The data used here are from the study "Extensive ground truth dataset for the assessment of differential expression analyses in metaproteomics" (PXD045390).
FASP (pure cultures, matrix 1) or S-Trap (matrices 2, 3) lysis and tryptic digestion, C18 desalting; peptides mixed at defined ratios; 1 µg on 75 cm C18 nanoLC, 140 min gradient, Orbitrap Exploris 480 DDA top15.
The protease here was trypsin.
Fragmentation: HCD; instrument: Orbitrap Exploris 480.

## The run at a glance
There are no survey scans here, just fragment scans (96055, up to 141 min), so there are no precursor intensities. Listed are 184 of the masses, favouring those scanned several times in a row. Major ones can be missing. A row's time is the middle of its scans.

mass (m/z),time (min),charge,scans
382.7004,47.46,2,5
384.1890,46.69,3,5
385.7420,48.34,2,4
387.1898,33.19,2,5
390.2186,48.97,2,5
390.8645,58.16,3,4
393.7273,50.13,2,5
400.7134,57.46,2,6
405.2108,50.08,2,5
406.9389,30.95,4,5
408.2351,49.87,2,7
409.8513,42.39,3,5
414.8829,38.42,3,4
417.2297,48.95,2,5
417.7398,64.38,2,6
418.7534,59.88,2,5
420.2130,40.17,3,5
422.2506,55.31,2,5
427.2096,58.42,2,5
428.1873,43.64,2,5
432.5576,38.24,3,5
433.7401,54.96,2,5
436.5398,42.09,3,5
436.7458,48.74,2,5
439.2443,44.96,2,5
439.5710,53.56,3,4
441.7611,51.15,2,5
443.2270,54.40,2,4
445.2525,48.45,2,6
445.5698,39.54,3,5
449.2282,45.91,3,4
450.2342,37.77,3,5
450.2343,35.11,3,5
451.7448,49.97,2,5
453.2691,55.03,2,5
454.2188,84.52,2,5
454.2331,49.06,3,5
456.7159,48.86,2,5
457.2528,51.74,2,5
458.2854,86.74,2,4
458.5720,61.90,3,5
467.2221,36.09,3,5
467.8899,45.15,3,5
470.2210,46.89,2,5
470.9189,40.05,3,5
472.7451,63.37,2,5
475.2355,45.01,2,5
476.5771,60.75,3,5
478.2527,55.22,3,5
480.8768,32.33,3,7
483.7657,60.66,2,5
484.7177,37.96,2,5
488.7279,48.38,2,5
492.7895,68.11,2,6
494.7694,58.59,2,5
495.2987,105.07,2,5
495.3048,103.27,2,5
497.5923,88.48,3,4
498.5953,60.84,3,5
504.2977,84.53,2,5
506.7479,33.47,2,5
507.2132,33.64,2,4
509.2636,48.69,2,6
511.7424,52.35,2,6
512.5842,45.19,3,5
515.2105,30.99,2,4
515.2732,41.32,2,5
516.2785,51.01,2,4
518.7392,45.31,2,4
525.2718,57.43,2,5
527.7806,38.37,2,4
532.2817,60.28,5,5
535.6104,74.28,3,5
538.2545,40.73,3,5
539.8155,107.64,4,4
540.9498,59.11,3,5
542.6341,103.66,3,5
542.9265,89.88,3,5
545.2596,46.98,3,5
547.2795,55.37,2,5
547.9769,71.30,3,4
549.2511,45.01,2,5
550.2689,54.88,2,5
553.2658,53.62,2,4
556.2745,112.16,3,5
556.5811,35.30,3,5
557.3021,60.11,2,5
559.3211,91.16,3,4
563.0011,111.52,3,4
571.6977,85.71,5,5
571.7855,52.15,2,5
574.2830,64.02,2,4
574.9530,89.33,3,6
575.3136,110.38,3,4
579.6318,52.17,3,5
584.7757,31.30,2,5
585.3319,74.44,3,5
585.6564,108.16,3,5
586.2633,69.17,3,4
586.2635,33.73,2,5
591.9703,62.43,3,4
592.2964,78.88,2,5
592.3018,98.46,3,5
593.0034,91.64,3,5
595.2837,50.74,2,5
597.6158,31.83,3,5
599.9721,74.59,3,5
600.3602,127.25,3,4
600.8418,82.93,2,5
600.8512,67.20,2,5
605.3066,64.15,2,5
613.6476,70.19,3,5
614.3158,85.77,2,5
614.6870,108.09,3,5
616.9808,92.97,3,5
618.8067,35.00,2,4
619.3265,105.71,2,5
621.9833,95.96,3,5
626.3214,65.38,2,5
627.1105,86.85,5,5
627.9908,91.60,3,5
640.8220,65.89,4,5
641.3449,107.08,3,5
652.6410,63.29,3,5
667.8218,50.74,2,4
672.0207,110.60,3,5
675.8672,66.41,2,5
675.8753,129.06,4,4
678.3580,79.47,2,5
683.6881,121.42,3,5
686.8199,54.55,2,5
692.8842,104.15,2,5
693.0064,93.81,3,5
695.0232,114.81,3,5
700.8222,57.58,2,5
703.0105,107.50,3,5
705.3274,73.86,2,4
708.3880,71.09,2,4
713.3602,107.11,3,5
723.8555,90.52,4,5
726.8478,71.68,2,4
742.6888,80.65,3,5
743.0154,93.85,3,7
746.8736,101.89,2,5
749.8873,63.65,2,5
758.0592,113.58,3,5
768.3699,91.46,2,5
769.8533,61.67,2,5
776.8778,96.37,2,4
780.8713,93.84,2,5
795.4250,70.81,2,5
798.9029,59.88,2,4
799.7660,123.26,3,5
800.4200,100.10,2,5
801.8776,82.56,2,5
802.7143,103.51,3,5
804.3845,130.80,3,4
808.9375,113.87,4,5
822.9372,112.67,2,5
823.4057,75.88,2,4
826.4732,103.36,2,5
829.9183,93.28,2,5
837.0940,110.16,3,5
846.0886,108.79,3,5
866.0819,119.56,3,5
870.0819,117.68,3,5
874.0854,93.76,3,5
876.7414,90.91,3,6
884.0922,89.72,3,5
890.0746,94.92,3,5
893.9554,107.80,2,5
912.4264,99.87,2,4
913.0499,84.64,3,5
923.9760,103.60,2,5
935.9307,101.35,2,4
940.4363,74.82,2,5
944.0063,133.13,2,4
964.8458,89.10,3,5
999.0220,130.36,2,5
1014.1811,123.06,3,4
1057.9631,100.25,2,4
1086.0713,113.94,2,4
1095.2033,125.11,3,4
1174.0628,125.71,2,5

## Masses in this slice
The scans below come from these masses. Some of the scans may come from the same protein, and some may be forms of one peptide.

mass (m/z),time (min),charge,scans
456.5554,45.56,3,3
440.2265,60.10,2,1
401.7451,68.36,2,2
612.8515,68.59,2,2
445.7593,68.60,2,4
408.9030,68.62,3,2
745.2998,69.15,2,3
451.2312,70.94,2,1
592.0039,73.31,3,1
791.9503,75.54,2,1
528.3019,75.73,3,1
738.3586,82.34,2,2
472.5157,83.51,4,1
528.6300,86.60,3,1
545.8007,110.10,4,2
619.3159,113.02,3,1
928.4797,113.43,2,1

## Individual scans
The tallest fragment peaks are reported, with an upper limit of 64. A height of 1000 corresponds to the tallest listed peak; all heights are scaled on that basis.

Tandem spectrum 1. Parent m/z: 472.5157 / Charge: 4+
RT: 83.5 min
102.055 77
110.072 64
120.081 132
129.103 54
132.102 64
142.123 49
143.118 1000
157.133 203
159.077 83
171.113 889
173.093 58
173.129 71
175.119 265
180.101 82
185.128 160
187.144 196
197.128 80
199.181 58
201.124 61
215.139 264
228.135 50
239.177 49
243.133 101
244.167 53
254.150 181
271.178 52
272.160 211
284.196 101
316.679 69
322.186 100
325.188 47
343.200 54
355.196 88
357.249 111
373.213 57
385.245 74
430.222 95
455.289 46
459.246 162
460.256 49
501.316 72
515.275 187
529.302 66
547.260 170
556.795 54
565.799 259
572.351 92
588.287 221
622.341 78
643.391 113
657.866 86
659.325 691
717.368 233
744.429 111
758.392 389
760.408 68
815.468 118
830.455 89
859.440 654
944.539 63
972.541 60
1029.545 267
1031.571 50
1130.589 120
Annotation: 102.055 imm. E | 120.081 imm. F | 129.103 y1-H2O | 215.139 y6+++ | 244.167 y2 | 501.316 y4 | 529.302 y10++ | 547.260 b5 | 572.351 y5 | 643.391 y6 | 717.368 b7 | 744.429 y7 | 815.468 y8 | 830.455 b8
Peptide candidates: {"FRN[Deamidated]GALGIIEATAATRPK": "high, 95%"}

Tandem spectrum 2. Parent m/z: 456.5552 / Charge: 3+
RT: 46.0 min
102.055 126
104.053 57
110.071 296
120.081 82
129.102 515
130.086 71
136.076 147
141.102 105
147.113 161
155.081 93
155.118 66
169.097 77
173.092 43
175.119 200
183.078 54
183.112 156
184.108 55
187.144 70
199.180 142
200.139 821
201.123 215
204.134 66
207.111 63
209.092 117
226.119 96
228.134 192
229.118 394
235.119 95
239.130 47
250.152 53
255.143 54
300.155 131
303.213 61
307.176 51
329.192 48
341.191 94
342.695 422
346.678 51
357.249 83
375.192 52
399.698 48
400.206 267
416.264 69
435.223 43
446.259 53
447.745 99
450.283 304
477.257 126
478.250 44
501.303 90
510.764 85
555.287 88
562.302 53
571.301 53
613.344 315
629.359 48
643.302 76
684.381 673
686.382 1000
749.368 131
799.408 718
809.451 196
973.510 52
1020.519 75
Annotation: nothing assigned
Peptide candidates: none found
Seems to contain ions of: NKPHVNIGTIGHVDHGK, 4+, precursor 456.50. Ions: 147.113 y1 | 204.134 y2 | 341.191 y3 | 477.257 b4 | 555.287 y5 | 749.368 y7 | 1020.519 y10

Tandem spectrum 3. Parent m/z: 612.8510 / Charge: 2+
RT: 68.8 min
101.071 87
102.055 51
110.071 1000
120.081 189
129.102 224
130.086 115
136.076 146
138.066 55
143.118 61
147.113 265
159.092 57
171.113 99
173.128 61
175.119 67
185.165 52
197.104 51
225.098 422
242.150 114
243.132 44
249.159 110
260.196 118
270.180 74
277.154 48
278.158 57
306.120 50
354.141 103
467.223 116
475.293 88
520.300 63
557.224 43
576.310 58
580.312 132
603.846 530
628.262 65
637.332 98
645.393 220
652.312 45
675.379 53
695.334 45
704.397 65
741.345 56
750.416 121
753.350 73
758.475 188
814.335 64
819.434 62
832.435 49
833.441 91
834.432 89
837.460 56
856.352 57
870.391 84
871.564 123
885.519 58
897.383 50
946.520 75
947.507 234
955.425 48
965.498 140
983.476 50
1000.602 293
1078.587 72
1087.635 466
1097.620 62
Annotation: 101.071 imm. Q | 102.055 imm. E | 110.071 imm. H | 129.102 y1-H2O | 130.086 y1-NH3 | 143.118 int(LG-CO) | 147.113 y1 | 171.113 int(LG) | 197.104 a2 | 225.098 b2 | 242.150 int(QI) | 243.132 int(EL) | 260.196 y2 | 354.141 b3 | 467.223 b4 | 475.293 y4 | 580.312 b5 | 603.846 parent-H2O++ | 637.332 b6 | 645.393 y6 | 750.416 b7 | 758.475 y7 | 819.434 b8-H2O | 871.564 y8 | 947.507 b9-H2O | 965.498 b9 | 1000.602 y9 | 1078.587 b10 | 1087.635 y10
Peptide candidates: {"HSELLGLSQIK": "very high, 99%"}

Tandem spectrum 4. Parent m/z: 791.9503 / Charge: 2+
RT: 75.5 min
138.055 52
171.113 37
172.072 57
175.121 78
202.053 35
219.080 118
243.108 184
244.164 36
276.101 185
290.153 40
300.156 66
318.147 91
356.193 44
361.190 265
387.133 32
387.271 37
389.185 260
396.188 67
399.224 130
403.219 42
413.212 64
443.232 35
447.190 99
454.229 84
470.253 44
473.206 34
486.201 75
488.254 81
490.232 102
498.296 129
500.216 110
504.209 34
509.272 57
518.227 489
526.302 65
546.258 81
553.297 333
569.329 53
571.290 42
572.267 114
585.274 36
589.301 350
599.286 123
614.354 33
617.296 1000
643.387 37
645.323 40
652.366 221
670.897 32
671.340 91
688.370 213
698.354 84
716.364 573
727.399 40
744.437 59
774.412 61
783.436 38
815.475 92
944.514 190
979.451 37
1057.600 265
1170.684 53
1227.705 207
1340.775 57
Relative to scan 1, the neutral mass is about 304.15 Da lighter. Shared peaks include that scan's y2, y6, y7 and y8. Moved by the same mass: scan 1's b5 to 243.108 (b3 here), b7 to 413.212 (b5 here), b8 to 526.302 (b6 here).
Annotation: 172.072 b2 | 243.108 b3 | 244.164 y2 | 356.193 b4 | 396.188 b5-NH3 | 413.212 b5 | 509.272 b6-NH3 | 526.302 b6 | 614.354 y12++ | 643.387 y6 | 670.897 y13++ | 727.399 y7-NH3 | 744.437 y7 | 783.436 parent-NH3++ | 815.475 y8 | 944.514 y9 | 1057.600 y10 | 1170.684 y11 | 1227.705 y12 | 1340.775 y13
Peptide candidates: {"NGALGIIEATAATRPK": "very high, 99%"}

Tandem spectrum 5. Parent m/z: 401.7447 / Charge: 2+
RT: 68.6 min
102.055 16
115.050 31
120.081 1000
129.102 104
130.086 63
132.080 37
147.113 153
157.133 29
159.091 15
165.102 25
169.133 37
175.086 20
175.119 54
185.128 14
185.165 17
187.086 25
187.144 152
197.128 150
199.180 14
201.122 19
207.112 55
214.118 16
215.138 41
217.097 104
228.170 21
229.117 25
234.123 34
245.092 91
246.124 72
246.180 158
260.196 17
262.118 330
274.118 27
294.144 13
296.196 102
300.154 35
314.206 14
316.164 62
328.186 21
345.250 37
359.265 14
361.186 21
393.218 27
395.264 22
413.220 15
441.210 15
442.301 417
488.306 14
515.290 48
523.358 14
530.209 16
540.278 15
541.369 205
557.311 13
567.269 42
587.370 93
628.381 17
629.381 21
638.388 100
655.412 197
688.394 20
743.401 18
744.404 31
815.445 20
Annotation: 120.081 imm. F | 129.102 y1-H2O | 130.086 y1-NH3 | 147.113 y1 | 169.133 int(VP-CO) | 197.128 int(VP) | 214.118 int(NV) | 228.170 y2-H2O | 234.123 a2 | 245.092 b2-NH3 | 246.180 y2 | 262.118 b2 | 296.196 int(VPV) | 345.250 y3 | 361.186 b3 | 395.264 int(VPVV) | 441.210 b4-NH3 | 442.301 y4 | 540.278 b5-NH3 | 541.369 y5 | 557.311 b5 | 638.388 y6-NH3 | 655.412 y6
Peptide candidates: {"FNVPVVK": "very high, 99%"}

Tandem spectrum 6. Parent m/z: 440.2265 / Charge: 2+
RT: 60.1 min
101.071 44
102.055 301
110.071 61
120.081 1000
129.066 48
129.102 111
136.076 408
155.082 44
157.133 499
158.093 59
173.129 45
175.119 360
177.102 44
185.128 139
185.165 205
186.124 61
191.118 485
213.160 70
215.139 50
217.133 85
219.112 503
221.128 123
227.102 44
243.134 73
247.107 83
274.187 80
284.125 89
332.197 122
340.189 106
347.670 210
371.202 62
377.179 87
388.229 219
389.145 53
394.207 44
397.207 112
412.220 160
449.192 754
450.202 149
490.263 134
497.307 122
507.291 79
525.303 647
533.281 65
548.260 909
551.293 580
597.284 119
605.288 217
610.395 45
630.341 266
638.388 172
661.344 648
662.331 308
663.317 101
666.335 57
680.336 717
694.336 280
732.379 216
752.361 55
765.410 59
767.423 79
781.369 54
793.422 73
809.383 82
Annotation: 120.081 imm. F | 158.093 y1-NH3 | 175.119 y1 | 191.118 a2 | 219.112 b2 | 332.197 b3 | 449.192 y4 | 548.260 y5 | 661.344 y6 | 732.379 y7
Peptide candidates: {"FAIVGC[Carbamidomethyl]GR": "high, 90%", "FALVGC[Carbamidomethyl]GR": "very low, 10%"}
Likely co-fragmented peptide: KGPELIEYNVR, 3+, precursor 439.91. Ions: 186.124 b2 | 274.187 y2 | 388.229 y3 | 412.220 b4 | 525.303 b5 | 551.293 y4 | 638.388 b6 | 680.336 y5 | 767.423 b7 | 793.422 y6

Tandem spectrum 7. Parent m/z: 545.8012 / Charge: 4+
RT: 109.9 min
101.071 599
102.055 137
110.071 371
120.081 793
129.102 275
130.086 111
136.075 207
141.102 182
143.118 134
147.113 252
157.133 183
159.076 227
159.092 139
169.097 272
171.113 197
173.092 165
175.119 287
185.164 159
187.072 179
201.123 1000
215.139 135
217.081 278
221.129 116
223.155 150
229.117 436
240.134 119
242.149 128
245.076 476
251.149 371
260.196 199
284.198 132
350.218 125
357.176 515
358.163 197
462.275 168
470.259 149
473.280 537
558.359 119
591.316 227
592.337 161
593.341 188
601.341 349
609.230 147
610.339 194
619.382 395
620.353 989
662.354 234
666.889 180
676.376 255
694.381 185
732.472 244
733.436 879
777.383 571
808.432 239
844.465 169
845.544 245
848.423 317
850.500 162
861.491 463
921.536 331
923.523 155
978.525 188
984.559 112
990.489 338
Annotation: 102.055 imm. E | 110.071 imm. H | 129.102 y1-H2O | 130.086 y1-NH3 | 147.113 y1 | 223.155 a2 | 251.149 b2 | 260.196 y2 | 350.218 b3 | 462.275 y4 | 591.316 y5 | 601.341 b11-H2O++ | 610.339 b11++ | 662.354 y6 | 666.889 b12++ | 777.383 y7 | 848.423 y8
Peptide candidates: {"HIVVEKPMALTLADAEAMIK": "very high, 99%"}

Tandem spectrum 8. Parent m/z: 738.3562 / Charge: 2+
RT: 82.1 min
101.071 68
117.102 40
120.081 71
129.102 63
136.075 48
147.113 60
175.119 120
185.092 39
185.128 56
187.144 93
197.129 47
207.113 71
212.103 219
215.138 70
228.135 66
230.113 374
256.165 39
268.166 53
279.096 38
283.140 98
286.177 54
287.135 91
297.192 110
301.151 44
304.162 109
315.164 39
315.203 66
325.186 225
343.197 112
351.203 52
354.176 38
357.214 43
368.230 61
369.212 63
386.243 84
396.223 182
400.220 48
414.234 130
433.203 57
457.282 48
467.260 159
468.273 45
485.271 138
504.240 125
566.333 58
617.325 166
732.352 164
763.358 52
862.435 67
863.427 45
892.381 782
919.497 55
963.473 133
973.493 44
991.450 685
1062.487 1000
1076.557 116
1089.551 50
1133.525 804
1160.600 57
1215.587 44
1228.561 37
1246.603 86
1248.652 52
Annotation: 101.071 a2 | 175.119 y1 | 185.128 int(LA) | 187.144 int(TL-CO) | 197.129 int(TL-H2O) | 212.103 b3-H2O | 215.138 int(TL) | 230.113 b3 | 256.165 int(LAA) | 268.166 int(ATL-H2O) | 286.177 int(ATL) | 287.135 y2-NH3 | 304.162 y2 | 315.203 a4 | 325.186 b4-H2O | 343.197 b4 | 357.214 int(ATLA) | 396.223 b5-H2O | 414.234 b5 | 433.203 y3 | 467.260 b6-H2O | 485.271 b6 | 504.240 y4 | 566.333 b7-H2O | 617.325 y5 | 732.352 y6 | 892.381 y7 | 991.450 y8 | 1062.487 y9 | 1133.525 y10 | 1246.603 y11
Peptide candidates: {"GATLAAVC[Carbamidomethyl]DIAEER": "high, 90%"}

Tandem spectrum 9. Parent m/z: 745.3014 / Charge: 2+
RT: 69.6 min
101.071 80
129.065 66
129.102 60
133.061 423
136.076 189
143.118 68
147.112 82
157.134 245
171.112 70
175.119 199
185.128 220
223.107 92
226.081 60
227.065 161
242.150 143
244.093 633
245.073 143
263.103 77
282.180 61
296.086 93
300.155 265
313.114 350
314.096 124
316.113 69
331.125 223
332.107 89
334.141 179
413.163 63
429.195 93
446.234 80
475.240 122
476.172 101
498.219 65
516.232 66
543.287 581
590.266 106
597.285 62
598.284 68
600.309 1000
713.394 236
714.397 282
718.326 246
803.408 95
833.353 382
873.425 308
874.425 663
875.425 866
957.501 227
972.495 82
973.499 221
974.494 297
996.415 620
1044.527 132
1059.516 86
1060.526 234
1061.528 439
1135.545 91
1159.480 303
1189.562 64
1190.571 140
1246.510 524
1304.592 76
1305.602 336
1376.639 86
Annotation: 101.071 imm. Q | 136.076 imm. Y | 175.119 y1 | 226.081 b2-H2O | 227.065 b2-NH3 | 244.093 b2 | 313.114 b3-H2O | 314.096 b3-NH3 | 331.125 b3 | 475.240 y3 | 476.172 b4-H2O | 590.266 y4 | 718.326 y5 | 833.353 y6 | 996.415 y7 | 1159.480 y8 | 1246.510 y9
Peptide candidates: {"DQSYYDQDNWR": "very high, 99%"}
Likely co-fragmented peptide: LADESVC[Carbamidomethyl]IGPPSSR, 2+, precursor 744.36. Ions: 185.128 b2 | 300.155 b3 | 429.195 b4 | 446.234 y4 | 516.232 b5 | 543.287 y5 | 600.309 y6 | 713.394 y7 | 873.425 y8 | 972.495 y9

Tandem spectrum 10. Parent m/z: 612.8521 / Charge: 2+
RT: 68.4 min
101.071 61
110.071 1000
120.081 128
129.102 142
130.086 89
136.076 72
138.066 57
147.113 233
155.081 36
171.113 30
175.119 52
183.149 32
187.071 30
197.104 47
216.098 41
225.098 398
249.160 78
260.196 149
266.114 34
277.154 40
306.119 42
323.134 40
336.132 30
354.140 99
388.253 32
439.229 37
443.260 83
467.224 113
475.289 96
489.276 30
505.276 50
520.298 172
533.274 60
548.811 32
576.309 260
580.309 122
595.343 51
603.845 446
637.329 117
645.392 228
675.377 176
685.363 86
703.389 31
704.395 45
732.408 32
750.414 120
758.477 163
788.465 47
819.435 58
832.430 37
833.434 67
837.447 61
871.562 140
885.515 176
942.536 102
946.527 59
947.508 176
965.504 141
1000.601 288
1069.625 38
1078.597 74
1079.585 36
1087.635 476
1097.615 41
The same precursor as scan 3 and at about the same time. The peaks in common include that scan's y1, y2, y4, y6, y7, y8, y9 and y10.
Annotation: 101.071 imm. Q | 110.071 imm. H | 129.102 y1-H2O | 130.086 y1-NH3 | 147.113 y1 | 171.113 int(LG) | 197.104 a2 | 216.098 int(SQ) | 225.098 b2 | 260.196 y2 | 336.132 b3-H2O | 354.140 b3 | 388.253 y3 | 439.229 a4 | 467.224 b4 | 475.289 y4 | 580.309 b5 | 603.845 parent-H2O++ | 637.329 b6 | 645.392 y6 | 732.408 b7-H2O | 750.414 b7 | 758.477 y7 | 819.435 b8-H2O | 837.447 b8 | 871.562 y8 | 965.504 b9 | 1000.601 y9 | 1069.625 y10-H2O | 1078.597 b10 | 1087.635 y10
Peptide candidates: {"HSELLGLSQIK": "very high, 99%"}
Likely co-fragmented peptide: EGPGPLVSSVAGR, 2+, precursor 613.33. Ions: 175.119 y1 | 187.071 b2 | 489.276 y5 | 576.309 y6 | 675.377 y7 | 788.465 y8 | 885.515 y9 | 942.536 y10

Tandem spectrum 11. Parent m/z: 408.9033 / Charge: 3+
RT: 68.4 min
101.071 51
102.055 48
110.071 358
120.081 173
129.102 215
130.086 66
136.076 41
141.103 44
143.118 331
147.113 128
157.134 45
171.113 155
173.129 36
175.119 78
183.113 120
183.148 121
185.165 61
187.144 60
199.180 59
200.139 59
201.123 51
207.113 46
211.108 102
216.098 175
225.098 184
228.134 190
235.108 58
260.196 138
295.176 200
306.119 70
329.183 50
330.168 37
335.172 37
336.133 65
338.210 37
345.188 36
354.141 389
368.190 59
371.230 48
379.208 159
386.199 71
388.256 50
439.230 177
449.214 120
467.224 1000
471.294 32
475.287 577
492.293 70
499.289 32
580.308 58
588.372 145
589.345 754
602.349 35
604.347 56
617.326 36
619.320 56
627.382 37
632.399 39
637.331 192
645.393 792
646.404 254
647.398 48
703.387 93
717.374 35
Same neutral mass as scan 3, in a different charge state and at about the same time. Recurring here: scan 3's b3, b4, b5, b6, y1, y2, y4 and y6.
Annotation: 101.071 imm. Q | 102.055 imm. E | 110.071 imm. H | 129.102 y1-H2O | 130.086 y1-NH3 | 143.118 int(LG-CO) | 147.113 y1 | 171.113 int(LG) | 173.129 int(LS-CO) | 183.113 int(LS-H2O) | 201.123 int(LS) | 216.098 int(SQ) | 225.098 b2 | 260.196 y2 | 329.183 int(LSQ) | 330.168 int(SEL) | 336.133 b3-H2O | 354.141 b3 | 371.230 y3-NH3 | 388.256 y3 | 439.230 a4 | 449.214 b4-H2O | 467.224 b4 | 475.287 y4 | 492.293 y9-NH3++ | 580.308 b5 | 588.372 y5 | 619.320 b6-H2O | 627.382 y6-H2O | 637.331 b6 | 645.393 y6
Peptide candidates: {"HSELLGLSQIK": "very high, 99%"}

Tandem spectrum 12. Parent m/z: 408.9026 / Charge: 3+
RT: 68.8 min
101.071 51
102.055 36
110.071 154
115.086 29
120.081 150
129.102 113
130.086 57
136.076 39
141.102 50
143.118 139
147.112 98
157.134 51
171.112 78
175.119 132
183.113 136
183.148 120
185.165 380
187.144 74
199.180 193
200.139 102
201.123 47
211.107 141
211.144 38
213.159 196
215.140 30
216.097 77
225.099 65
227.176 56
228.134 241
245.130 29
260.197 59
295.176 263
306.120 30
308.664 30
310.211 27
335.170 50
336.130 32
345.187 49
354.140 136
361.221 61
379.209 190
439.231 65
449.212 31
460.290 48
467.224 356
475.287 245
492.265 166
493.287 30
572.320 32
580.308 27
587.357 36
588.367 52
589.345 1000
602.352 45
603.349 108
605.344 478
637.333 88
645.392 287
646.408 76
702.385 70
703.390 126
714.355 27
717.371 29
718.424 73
Same neutral mass as scan 3, at another charge and at about the same time. The peaks in common include that scan's b3, b4, b5, b6, y1, y2, y4 and y6.
Annotation: 101.071 imm. Q | 102.055 imm. E | 110.071 imm. H | 129.102 y1-H2O | 130.086 y1-NH3 | 147.112 y1 | 225.099 b2 | 260.197 y2 | 336.130 b3-H2O | 354.140 b3 | 439.231 a4 | 449.212 b4-H2O | 467.224 b4 | 475.287 y4 | 580.308 b5 | 588.367 y5 | 637.333 b6 | 645.392 y6
Peptide candidates: {"HSELLGLSQIK": "very high, 99%"}

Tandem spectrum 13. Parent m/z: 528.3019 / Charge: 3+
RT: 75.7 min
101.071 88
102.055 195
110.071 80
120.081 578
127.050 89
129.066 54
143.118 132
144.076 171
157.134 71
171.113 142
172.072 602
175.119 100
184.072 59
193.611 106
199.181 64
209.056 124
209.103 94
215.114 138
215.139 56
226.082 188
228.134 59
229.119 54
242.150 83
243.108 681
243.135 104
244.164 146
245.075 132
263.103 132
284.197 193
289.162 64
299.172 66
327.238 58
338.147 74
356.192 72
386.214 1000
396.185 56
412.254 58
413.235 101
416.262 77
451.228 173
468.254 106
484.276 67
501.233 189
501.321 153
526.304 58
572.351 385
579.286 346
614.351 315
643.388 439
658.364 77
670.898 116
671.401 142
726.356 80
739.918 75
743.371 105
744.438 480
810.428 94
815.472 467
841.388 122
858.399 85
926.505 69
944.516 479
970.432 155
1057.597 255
The same neutral mass as scan 4, at another charge and at about the same time. Recurring here: that scan's y2, y6, y7, y8, y9, y10, y12++ and y13++.
Annotation: 101.071 int(GA-CO) | 102.055 imm. E | 129.066 int(GA) | 143.118 int(LG-CO) | 144.076 a2 | 171.113 int(LG) | 172.072 b2 | 215.114 a3 | 215.139 int(IE-CO) | 226.082 b3-NH3 | 242.150 int(GAL) | 243.108 b3 | 243.135 int(IE) | 244.164 y2 | 284.197 int(LGI) | 299.172 int(GALG) | 356.192 b4 | 396.185 b5-NH3 | 572.351 y5 | 614.351 y12++ | 643.388 y6 | 670.898 y13++ | 671.401 y13++ 13C | 744.438 y7 | 815.472 y8 | 926.505 y9-H2O | 944.516 y9 | 1057.597 y10
Peptide candidates: {"NGALGIIEATAATRPK": "very high, 99%"}
Likely co-fragmented peptide: HAELQFDELDPGGR, 3+, precursor 528.59. Ions: 175.119 y1 | 209.103 b2 | 289.162 y3 | 338.147 b3 | 386.214 y4 | 451.228 b4 | 579.286 b5 | 726.356 b6 | 743.371 y7 | 841.388 b7 | 858.399 y8

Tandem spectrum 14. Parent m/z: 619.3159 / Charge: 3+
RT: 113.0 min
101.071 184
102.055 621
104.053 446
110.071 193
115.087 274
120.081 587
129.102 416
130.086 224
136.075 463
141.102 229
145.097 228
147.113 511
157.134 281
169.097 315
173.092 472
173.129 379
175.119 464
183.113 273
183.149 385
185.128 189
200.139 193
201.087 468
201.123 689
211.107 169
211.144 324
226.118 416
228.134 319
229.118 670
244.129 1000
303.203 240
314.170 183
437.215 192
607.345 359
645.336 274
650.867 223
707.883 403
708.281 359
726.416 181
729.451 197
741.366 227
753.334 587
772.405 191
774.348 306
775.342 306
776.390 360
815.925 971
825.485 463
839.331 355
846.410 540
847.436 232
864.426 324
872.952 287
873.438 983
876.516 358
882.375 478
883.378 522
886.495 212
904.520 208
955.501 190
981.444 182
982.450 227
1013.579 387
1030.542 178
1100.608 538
Annotation: 101.071 imm. Q | 120.081 imm. F | 136.075 imm. Y | 173.129 a2 | 175.119 y1 | 183.113 b2-H2O | 201.123 b2 | 741.366 y6 | 955.501 y8
Peptide candidates: {"TVAPGDYPVTLYQAFGR at M+1": "low, 55%", "LPPGIEPISIM[Oxidation]EEMQR": "very low, 15%"}

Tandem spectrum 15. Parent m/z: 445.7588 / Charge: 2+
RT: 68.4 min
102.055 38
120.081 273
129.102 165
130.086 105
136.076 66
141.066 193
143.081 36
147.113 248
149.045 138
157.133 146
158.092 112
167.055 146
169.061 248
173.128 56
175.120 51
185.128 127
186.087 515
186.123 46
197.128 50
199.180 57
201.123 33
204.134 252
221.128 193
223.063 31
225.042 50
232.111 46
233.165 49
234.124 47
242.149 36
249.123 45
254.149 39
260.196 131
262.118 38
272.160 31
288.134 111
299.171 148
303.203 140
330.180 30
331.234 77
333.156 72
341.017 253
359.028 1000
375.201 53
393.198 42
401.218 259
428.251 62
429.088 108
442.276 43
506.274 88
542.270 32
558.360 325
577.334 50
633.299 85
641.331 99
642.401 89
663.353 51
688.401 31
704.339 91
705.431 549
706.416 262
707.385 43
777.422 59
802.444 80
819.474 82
Annotation: nothing assigned
Peptide candidates: unassigned

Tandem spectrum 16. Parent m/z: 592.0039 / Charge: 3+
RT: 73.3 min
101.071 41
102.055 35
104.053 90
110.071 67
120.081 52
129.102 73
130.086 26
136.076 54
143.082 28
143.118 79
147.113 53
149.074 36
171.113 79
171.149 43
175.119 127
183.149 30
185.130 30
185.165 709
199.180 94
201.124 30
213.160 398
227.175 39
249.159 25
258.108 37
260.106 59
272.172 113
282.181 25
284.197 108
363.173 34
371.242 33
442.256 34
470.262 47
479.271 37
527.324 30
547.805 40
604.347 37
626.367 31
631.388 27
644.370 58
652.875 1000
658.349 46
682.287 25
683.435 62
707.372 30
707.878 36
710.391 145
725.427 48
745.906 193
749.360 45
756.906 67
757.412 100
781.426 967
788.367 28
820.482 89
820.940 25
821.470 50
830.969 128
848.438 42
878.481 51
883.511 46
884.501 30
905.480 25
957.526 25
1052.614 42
Annotation: 101.071 imm. Q | 143.082 int(AA) | 143.118 int(VA-CO) | 171.113 int(VA) | 175.119 y1 | 185.130 int(LA) | 185.165 a2 | 213.160 b2 | 258.108 int(AAD) | 282.181 int(PLA) | 284.197 b3 | 470.262 b5 | 527.324 y5 | 547.805 y10++ | 604.347 y11++ | 644.370 y12-NH3++ | 652.875 y12++ | 683.435 y6 | 710.391 y13++ | 745.906 y14++ | 781.426 y15++ | 830.969 y16++ | 878.481 y8-NH3
Peptide candidates: {"IVAADPLAQPDRPALAR": "very high, 99%"}

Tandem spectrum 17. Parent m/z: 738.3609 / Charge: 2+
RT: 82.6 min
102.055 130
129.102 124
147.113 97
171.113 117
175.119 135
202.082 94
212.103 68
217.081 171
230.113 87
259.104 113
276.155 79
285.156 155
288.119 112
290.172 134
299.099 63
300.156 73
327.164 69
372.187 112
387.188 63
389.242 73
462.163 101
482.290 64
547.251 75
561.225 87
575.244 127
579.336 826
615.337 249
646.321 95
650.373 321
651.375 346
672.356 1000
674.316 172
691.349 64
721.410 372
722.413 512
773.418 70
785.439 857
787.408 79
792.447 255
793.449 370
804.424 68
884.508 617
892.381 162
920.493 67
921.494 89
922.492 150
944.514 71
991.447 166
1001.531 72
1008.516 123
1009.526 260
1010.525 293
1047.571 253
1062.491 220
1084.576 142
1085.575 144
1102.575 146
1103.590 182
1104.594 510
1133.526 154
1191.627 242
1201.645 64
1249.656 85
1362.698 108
Same precursor as scan 8 and at about the same time. The peaks in common include that scan's b3, y1, y7, y8, y9 and y10.
Annotation: 102.055 imm. E | 175.119 y1 | 212.103 b3-H2O | 230.113 b3 | 892.381 y7 | 991.447 y8 | 1062.491 y9 | 1133.526 y10
Peptide candidates: {"GATLAAVC[Carbamidomethyl]DIAEER": "high, 90%"}
Likely co-fragmented peptide: LGNSGYVLGPELEK, 2+, precursor 738.40. Ions: 147.113 y1 | 171.113 b2 | 276.155 y2 | 285.156 b3 | 372.187 b4 | 389.242 y3 | 615.337 y5 | 672.356 y6 | 785.439 y7 | 804.424 b8 | 884.508 y8 | 1047.571 y9 | 1104.594 y10 | 1191.627 y11

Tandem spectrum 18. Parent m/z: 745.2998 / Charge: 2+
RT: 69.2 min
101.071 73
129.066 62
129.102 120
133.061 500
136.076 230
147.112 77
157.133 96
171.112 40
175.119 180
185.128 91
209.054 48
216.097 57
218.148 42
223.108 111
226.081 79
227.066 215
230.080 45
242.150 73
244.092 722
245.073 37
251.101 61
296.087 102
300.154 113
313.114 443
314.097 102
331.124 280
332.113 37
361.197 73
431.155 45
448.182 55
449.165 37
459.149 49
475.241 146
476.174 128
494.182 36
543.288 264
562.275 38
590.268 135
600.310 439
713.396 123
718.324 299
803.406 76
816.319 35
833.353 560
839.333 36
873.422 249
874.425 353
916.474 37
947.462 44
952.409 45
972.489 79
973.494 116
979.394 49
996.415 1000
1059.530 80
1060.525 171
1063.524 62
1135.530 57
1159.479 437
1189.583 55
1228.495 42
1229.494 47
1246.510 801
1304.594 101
Same precursor as scan 9 and at about the same time. The peaks in common include that scan's y1, y3, y4, y5, y6, y7, y8 and y9.
Annotation: 101.071 imm. Q | 136.076 imm. Y | 175.119 y1 | 216.097 a2 | 223.108 int(SY-CO) | 226.081 b2-H2O | 227.066 b2-NH3 | 244.092 b2 | 251.101 int(SY) | 313.114 b3-H2O | 314.097 b3-NH3 | 331.124 b3 | 361.197 y2 | 475.241 y3 | 476.174 b4-H2O | 494.182 b4 | 590.268 y4 | 718.324 y5 | 816.319 y6-NH3 | 833.353 y6 | 979.394 y7-NH3 | 996.415 y7 | 1159.479 y8 | 1228.495 y9-H2O | 1229.494 y9-NH3 | 1246.510 y9
Peptide candidates: {"DQSYYDQDNWR": "very high, 99%"}
Likely co-fragmented peptide: LADESVC[Carbamidomethyl]IGPPSSR, 2+, precursor 744.36. Ions: 185.128 b2 | 300.154 b3 | 543.288 y5 | 600.310 y6 | 713.396 y7 | 873.422 y8 | 972.489 y9 | 1059.530 y10

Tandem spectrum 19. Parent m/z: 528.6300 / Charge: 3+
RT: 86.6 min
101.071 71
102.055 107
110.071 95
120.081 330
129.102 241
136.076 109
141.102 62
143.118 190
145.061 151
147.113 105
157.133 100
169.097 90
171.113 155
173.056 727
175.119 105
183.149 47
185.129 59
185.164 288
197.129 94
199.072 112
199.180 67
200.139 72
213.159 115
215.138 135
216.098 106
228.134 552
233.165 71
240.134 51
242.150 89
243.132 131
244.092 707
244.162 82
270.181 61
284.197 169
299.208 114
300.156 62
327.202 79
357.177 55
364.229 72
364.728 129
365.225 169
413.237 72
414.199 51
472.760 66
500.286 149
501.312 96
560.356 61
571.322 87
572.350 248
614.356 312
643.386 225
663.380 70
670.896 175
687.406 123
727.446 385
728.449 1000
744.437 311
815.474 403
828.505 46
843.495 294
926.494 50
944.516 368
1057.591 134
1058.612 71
Against scan 4, this peptide measures about 0.98 Da heavier. Shared peaks include scan 4's y2, y6, y7, y8, y9, y10, y12++ and y13++. Shifted by that mass: that scan's b2 to 173.056, b3 to 244.092, b4 to 357.177, b5 to 414.199.
Annotation: 102.055 imm. E | 129.102 y1-H2O | 145.061 a2 | 147.113 y1 | 173.056 b2 | 216.098 a3 | 242.150 int(GAL) | 244.092 b3 | 244.162 y2 | 284.197 int(LGI) | 357.177 b4 | 413.237 int(GIIE) | 414.199 b5 | 472.760 y9++ | 501.312 y4 | 572.350 y5 | 614.356 y12++ | 643.386 y6 | 670.896 y13++ | 744.437 y7 | 815.474 y8 | 926.494 y9-H2O | 944.516 y9 | 1057.591 y10
Peptide candidates: {"N[Deamidated]GALGIIEATAATRPK": "very high, 98%"}

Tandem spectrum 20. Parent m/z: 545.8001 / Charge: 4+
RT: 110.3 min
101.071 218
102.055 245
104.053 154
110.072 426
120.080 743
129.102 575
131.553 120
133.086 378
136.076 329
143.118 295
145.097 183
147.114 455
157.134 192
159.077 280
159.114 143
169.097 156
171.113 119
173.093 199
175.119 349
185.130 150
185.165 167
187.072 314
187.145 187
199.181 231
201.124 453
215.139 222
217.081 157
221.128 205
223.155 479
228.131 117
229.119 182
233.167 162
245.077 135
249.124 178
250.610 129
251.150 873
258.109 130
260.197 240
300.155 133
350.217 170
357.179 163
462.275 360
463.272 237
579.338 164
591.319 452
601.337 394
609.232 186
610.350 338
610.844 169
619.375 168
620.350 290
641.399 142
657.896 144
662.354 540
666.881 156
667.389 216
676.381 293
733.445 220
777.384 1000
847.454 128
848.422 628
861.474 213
Same precursor as scan 7 and at about the same time. Recurring here: that scan's b12++, y1, y2, y4, y5, y6, y7 and y8.
Annotation: 102.055 imm. E | 104.053 imm. M | 110.072 imm. H | 129.102 y1-H2O | 147.114 y1 | 223.155 a2 | 251.150 b2 | 258.109 int(ADA) | 260.197 y2 | 300.155 int(LAD) | 350.217 b3 | 462.275 y4 | 591.319 y5 | 601.337 b11-H2O++ | 610.350 b11++ | 657.896 b12-H2O++ | 662.354 y6 | 666.881 b12++ | 777.384 y7 | 848.422 y8
Peptide candidates: {"HIVVEKPMALTLADAEAMIK": "very high, 99%"}

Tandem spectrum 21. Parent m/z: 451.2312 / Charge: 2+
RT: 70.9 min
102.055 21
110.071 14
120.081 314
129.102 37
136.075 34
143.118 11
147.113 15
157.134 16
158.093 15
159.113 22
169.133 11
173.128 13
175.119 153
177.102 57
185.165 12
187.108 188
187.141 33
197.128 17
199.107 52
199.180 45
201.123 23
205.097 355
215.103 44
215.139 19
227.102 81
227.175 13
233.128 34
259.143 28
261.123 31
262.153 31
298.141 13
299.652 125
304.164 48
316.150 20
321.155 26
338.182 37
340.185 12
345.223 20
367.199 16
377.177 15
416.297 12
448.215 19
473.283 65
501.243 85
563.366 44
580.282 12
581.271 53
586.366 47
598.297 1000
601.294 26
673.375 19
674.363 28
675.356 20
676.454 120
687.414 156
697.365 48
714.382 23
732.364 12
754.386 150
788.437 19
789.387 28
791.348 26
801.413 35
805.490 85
Annotation: 120.081 imm. F | 136.075 imm. Y | 158.093 y1-NH3 | 169.133 int(VP-CO) | 175.119 y1 | 177.102 a2 | 197.128 int(VP) | 205.097 b2 | 233.128 int(PY-CO) | 261.123 int(PY) | 299.652 y4++ | 304.164 b3 | 321.155 y2-NH3 | 338.182 y2 | 501.243 y3 | 580.282 y4-H2O | 581.271 y4-NH3 | 598.297 y4 | 697.365 y5 | 754.386 y6
Peptide candidates: {"FGVPYYR": "very high, 99%"}

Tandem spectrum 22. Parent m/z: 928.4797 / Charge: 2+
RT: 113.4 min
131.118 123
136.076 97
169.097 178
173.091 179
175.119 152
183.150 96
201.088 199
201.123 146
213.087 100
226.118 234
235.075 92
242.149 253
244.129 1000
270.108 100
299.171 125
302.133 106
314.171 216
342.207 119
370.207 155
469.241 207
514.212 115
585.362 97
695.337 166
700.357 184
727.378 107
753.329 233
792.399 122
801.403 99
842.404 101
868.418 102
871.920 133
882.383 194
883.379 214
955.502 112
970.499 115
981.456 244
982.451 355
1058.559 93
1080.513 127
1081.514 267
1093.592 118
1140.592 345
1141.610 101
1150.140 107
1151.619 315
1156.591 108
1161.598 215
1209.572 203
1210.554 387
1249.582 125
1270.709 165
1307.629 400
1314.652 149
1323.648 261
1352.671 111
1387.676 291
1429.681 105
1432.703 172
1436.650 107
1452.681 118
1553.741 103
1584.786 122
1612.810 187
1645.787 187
Annotation: 136.076 imm. Y | 175.119 y1 | 201.123 b2 | 792.399 y14++ | 955.502 y8 | 1151.619 y10 | 1387.676 b13-H2O
Peptide candidates: {"TVAPGDYPVTLYQAFGR at M+1": "low, 60%"}

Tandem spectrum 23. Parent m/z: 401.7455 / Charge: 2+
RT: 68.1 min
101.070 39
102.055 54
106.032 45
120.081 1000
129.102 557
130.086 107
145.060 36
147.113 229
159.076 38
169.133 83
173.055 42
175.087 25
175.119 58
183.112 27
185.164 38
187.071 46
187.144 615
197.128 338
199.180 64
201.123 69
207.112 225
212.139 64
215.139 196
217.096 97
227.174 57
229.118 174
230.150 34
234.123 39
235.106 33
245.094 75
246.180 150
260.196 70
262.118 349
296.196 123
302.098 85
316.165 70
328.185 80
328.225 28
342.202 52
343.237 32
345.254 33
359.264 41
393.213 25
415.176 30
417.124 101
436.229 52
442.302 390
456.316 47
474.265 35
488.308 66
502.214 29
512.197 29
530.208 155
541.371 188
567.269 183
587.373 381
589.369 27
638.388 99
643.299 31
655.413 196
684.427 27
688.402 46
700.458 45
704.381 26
Same precursor as scan 5 and at about the same time. The peaks in common include scan 5's b2, y1, y2, y4, y5 and y6.
Annotation: 120.081 imm. F | 129.102 y1-H2O | 130.086 y1-NH3 | 147.113 y1 | 234.123 a2 | 245.094 b2-NH3 | 246.180 y2 | 262.118 b2 | 296.196 int(VPV) | 328.225 y3-NH3 | 442.302 y4 | 541.371 y5 | 638.388 y6-NH3 | 655.413 y6
Peptide candidates: {"FNVPVVK": "very high, 99%"}

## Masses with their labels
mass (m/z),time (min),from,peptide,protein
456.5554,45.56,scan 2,no label,-
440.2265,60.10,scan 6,FAIVGC[Carbamidomethyl]GR,Oxidoreductase (Q1ML35)
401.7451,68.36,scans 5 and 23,FNVPVVK,Oxidoreductase (Q1ML35)
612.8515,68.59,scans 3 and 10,HSELLGLSQIK,Oxidoreductase (Q1ML35)
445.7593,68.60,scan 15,no label,-
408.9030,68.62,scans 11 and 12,HSELLGLSQIK,Oxidoreductase (Q1ML35)
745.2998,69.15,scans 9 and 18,DQSYYDQDNWR,Oxidoreductase (Q1ML35)
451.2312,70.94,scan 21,FGVPYYR,Oxidoreductase (Q1ML35)
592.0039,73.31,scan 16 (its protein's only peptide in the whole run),IVAADPLAQPDRPALAR,DUF4241 domain-containing protein (Q1MAW7) (rests on one peptide)
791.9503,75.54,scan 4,NGALGIIEATAATRPK,Oxidoreductase (Q1ML35)
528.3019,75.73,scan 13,NGALGIIEATAATRPK,Oxidoreductase (Q1ML35)
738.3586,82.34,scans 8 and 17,GATLAAVC[Carbamidomethyl]DIAEER,Oxidoreductase (Q1ML35)
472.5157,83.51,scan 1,FRN[Deamidated]GALGIIEATAATRPK,Oxidoreductase (Q1ML35)
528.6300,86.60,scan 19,N[Deamidated]GALGIIEATAATRPK,Oxidoreductase (Q1ML35)
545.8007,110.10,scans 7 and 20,HIVVEKPMALTLADAEAMIK,Oxidoreductase (Q1ML35)
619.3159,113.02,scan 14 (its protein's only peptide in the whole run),TVAPGDYPVTLYQAFGR at M+1 (uncertain),"DUF4241 domain-containing protein (Q1MAW7), if the peptide is right (rests on one peptide)"
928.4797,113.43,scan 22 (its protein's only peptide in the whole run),TVAPGDYPVTLYQAFGR at M+1 (uncertain),"DUF4241 domain-containing protein (Q1MAW7), if the peptide is right (rests on one peptide)"

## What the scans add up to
- Scans 1, 3, 4, 5, 6, 7, 8, 9, 10, 11, 12, 13, 17, 18, 19, 20, 21 and 23: 9 peptides of Oxidoreductase (RL0824, Q1ML35, Rhizobium johnstonii). These scans cover residues 9-16, 21-45, 53-59, 95-114, 131-137, 162-172 and 226-243 of its 359 residues.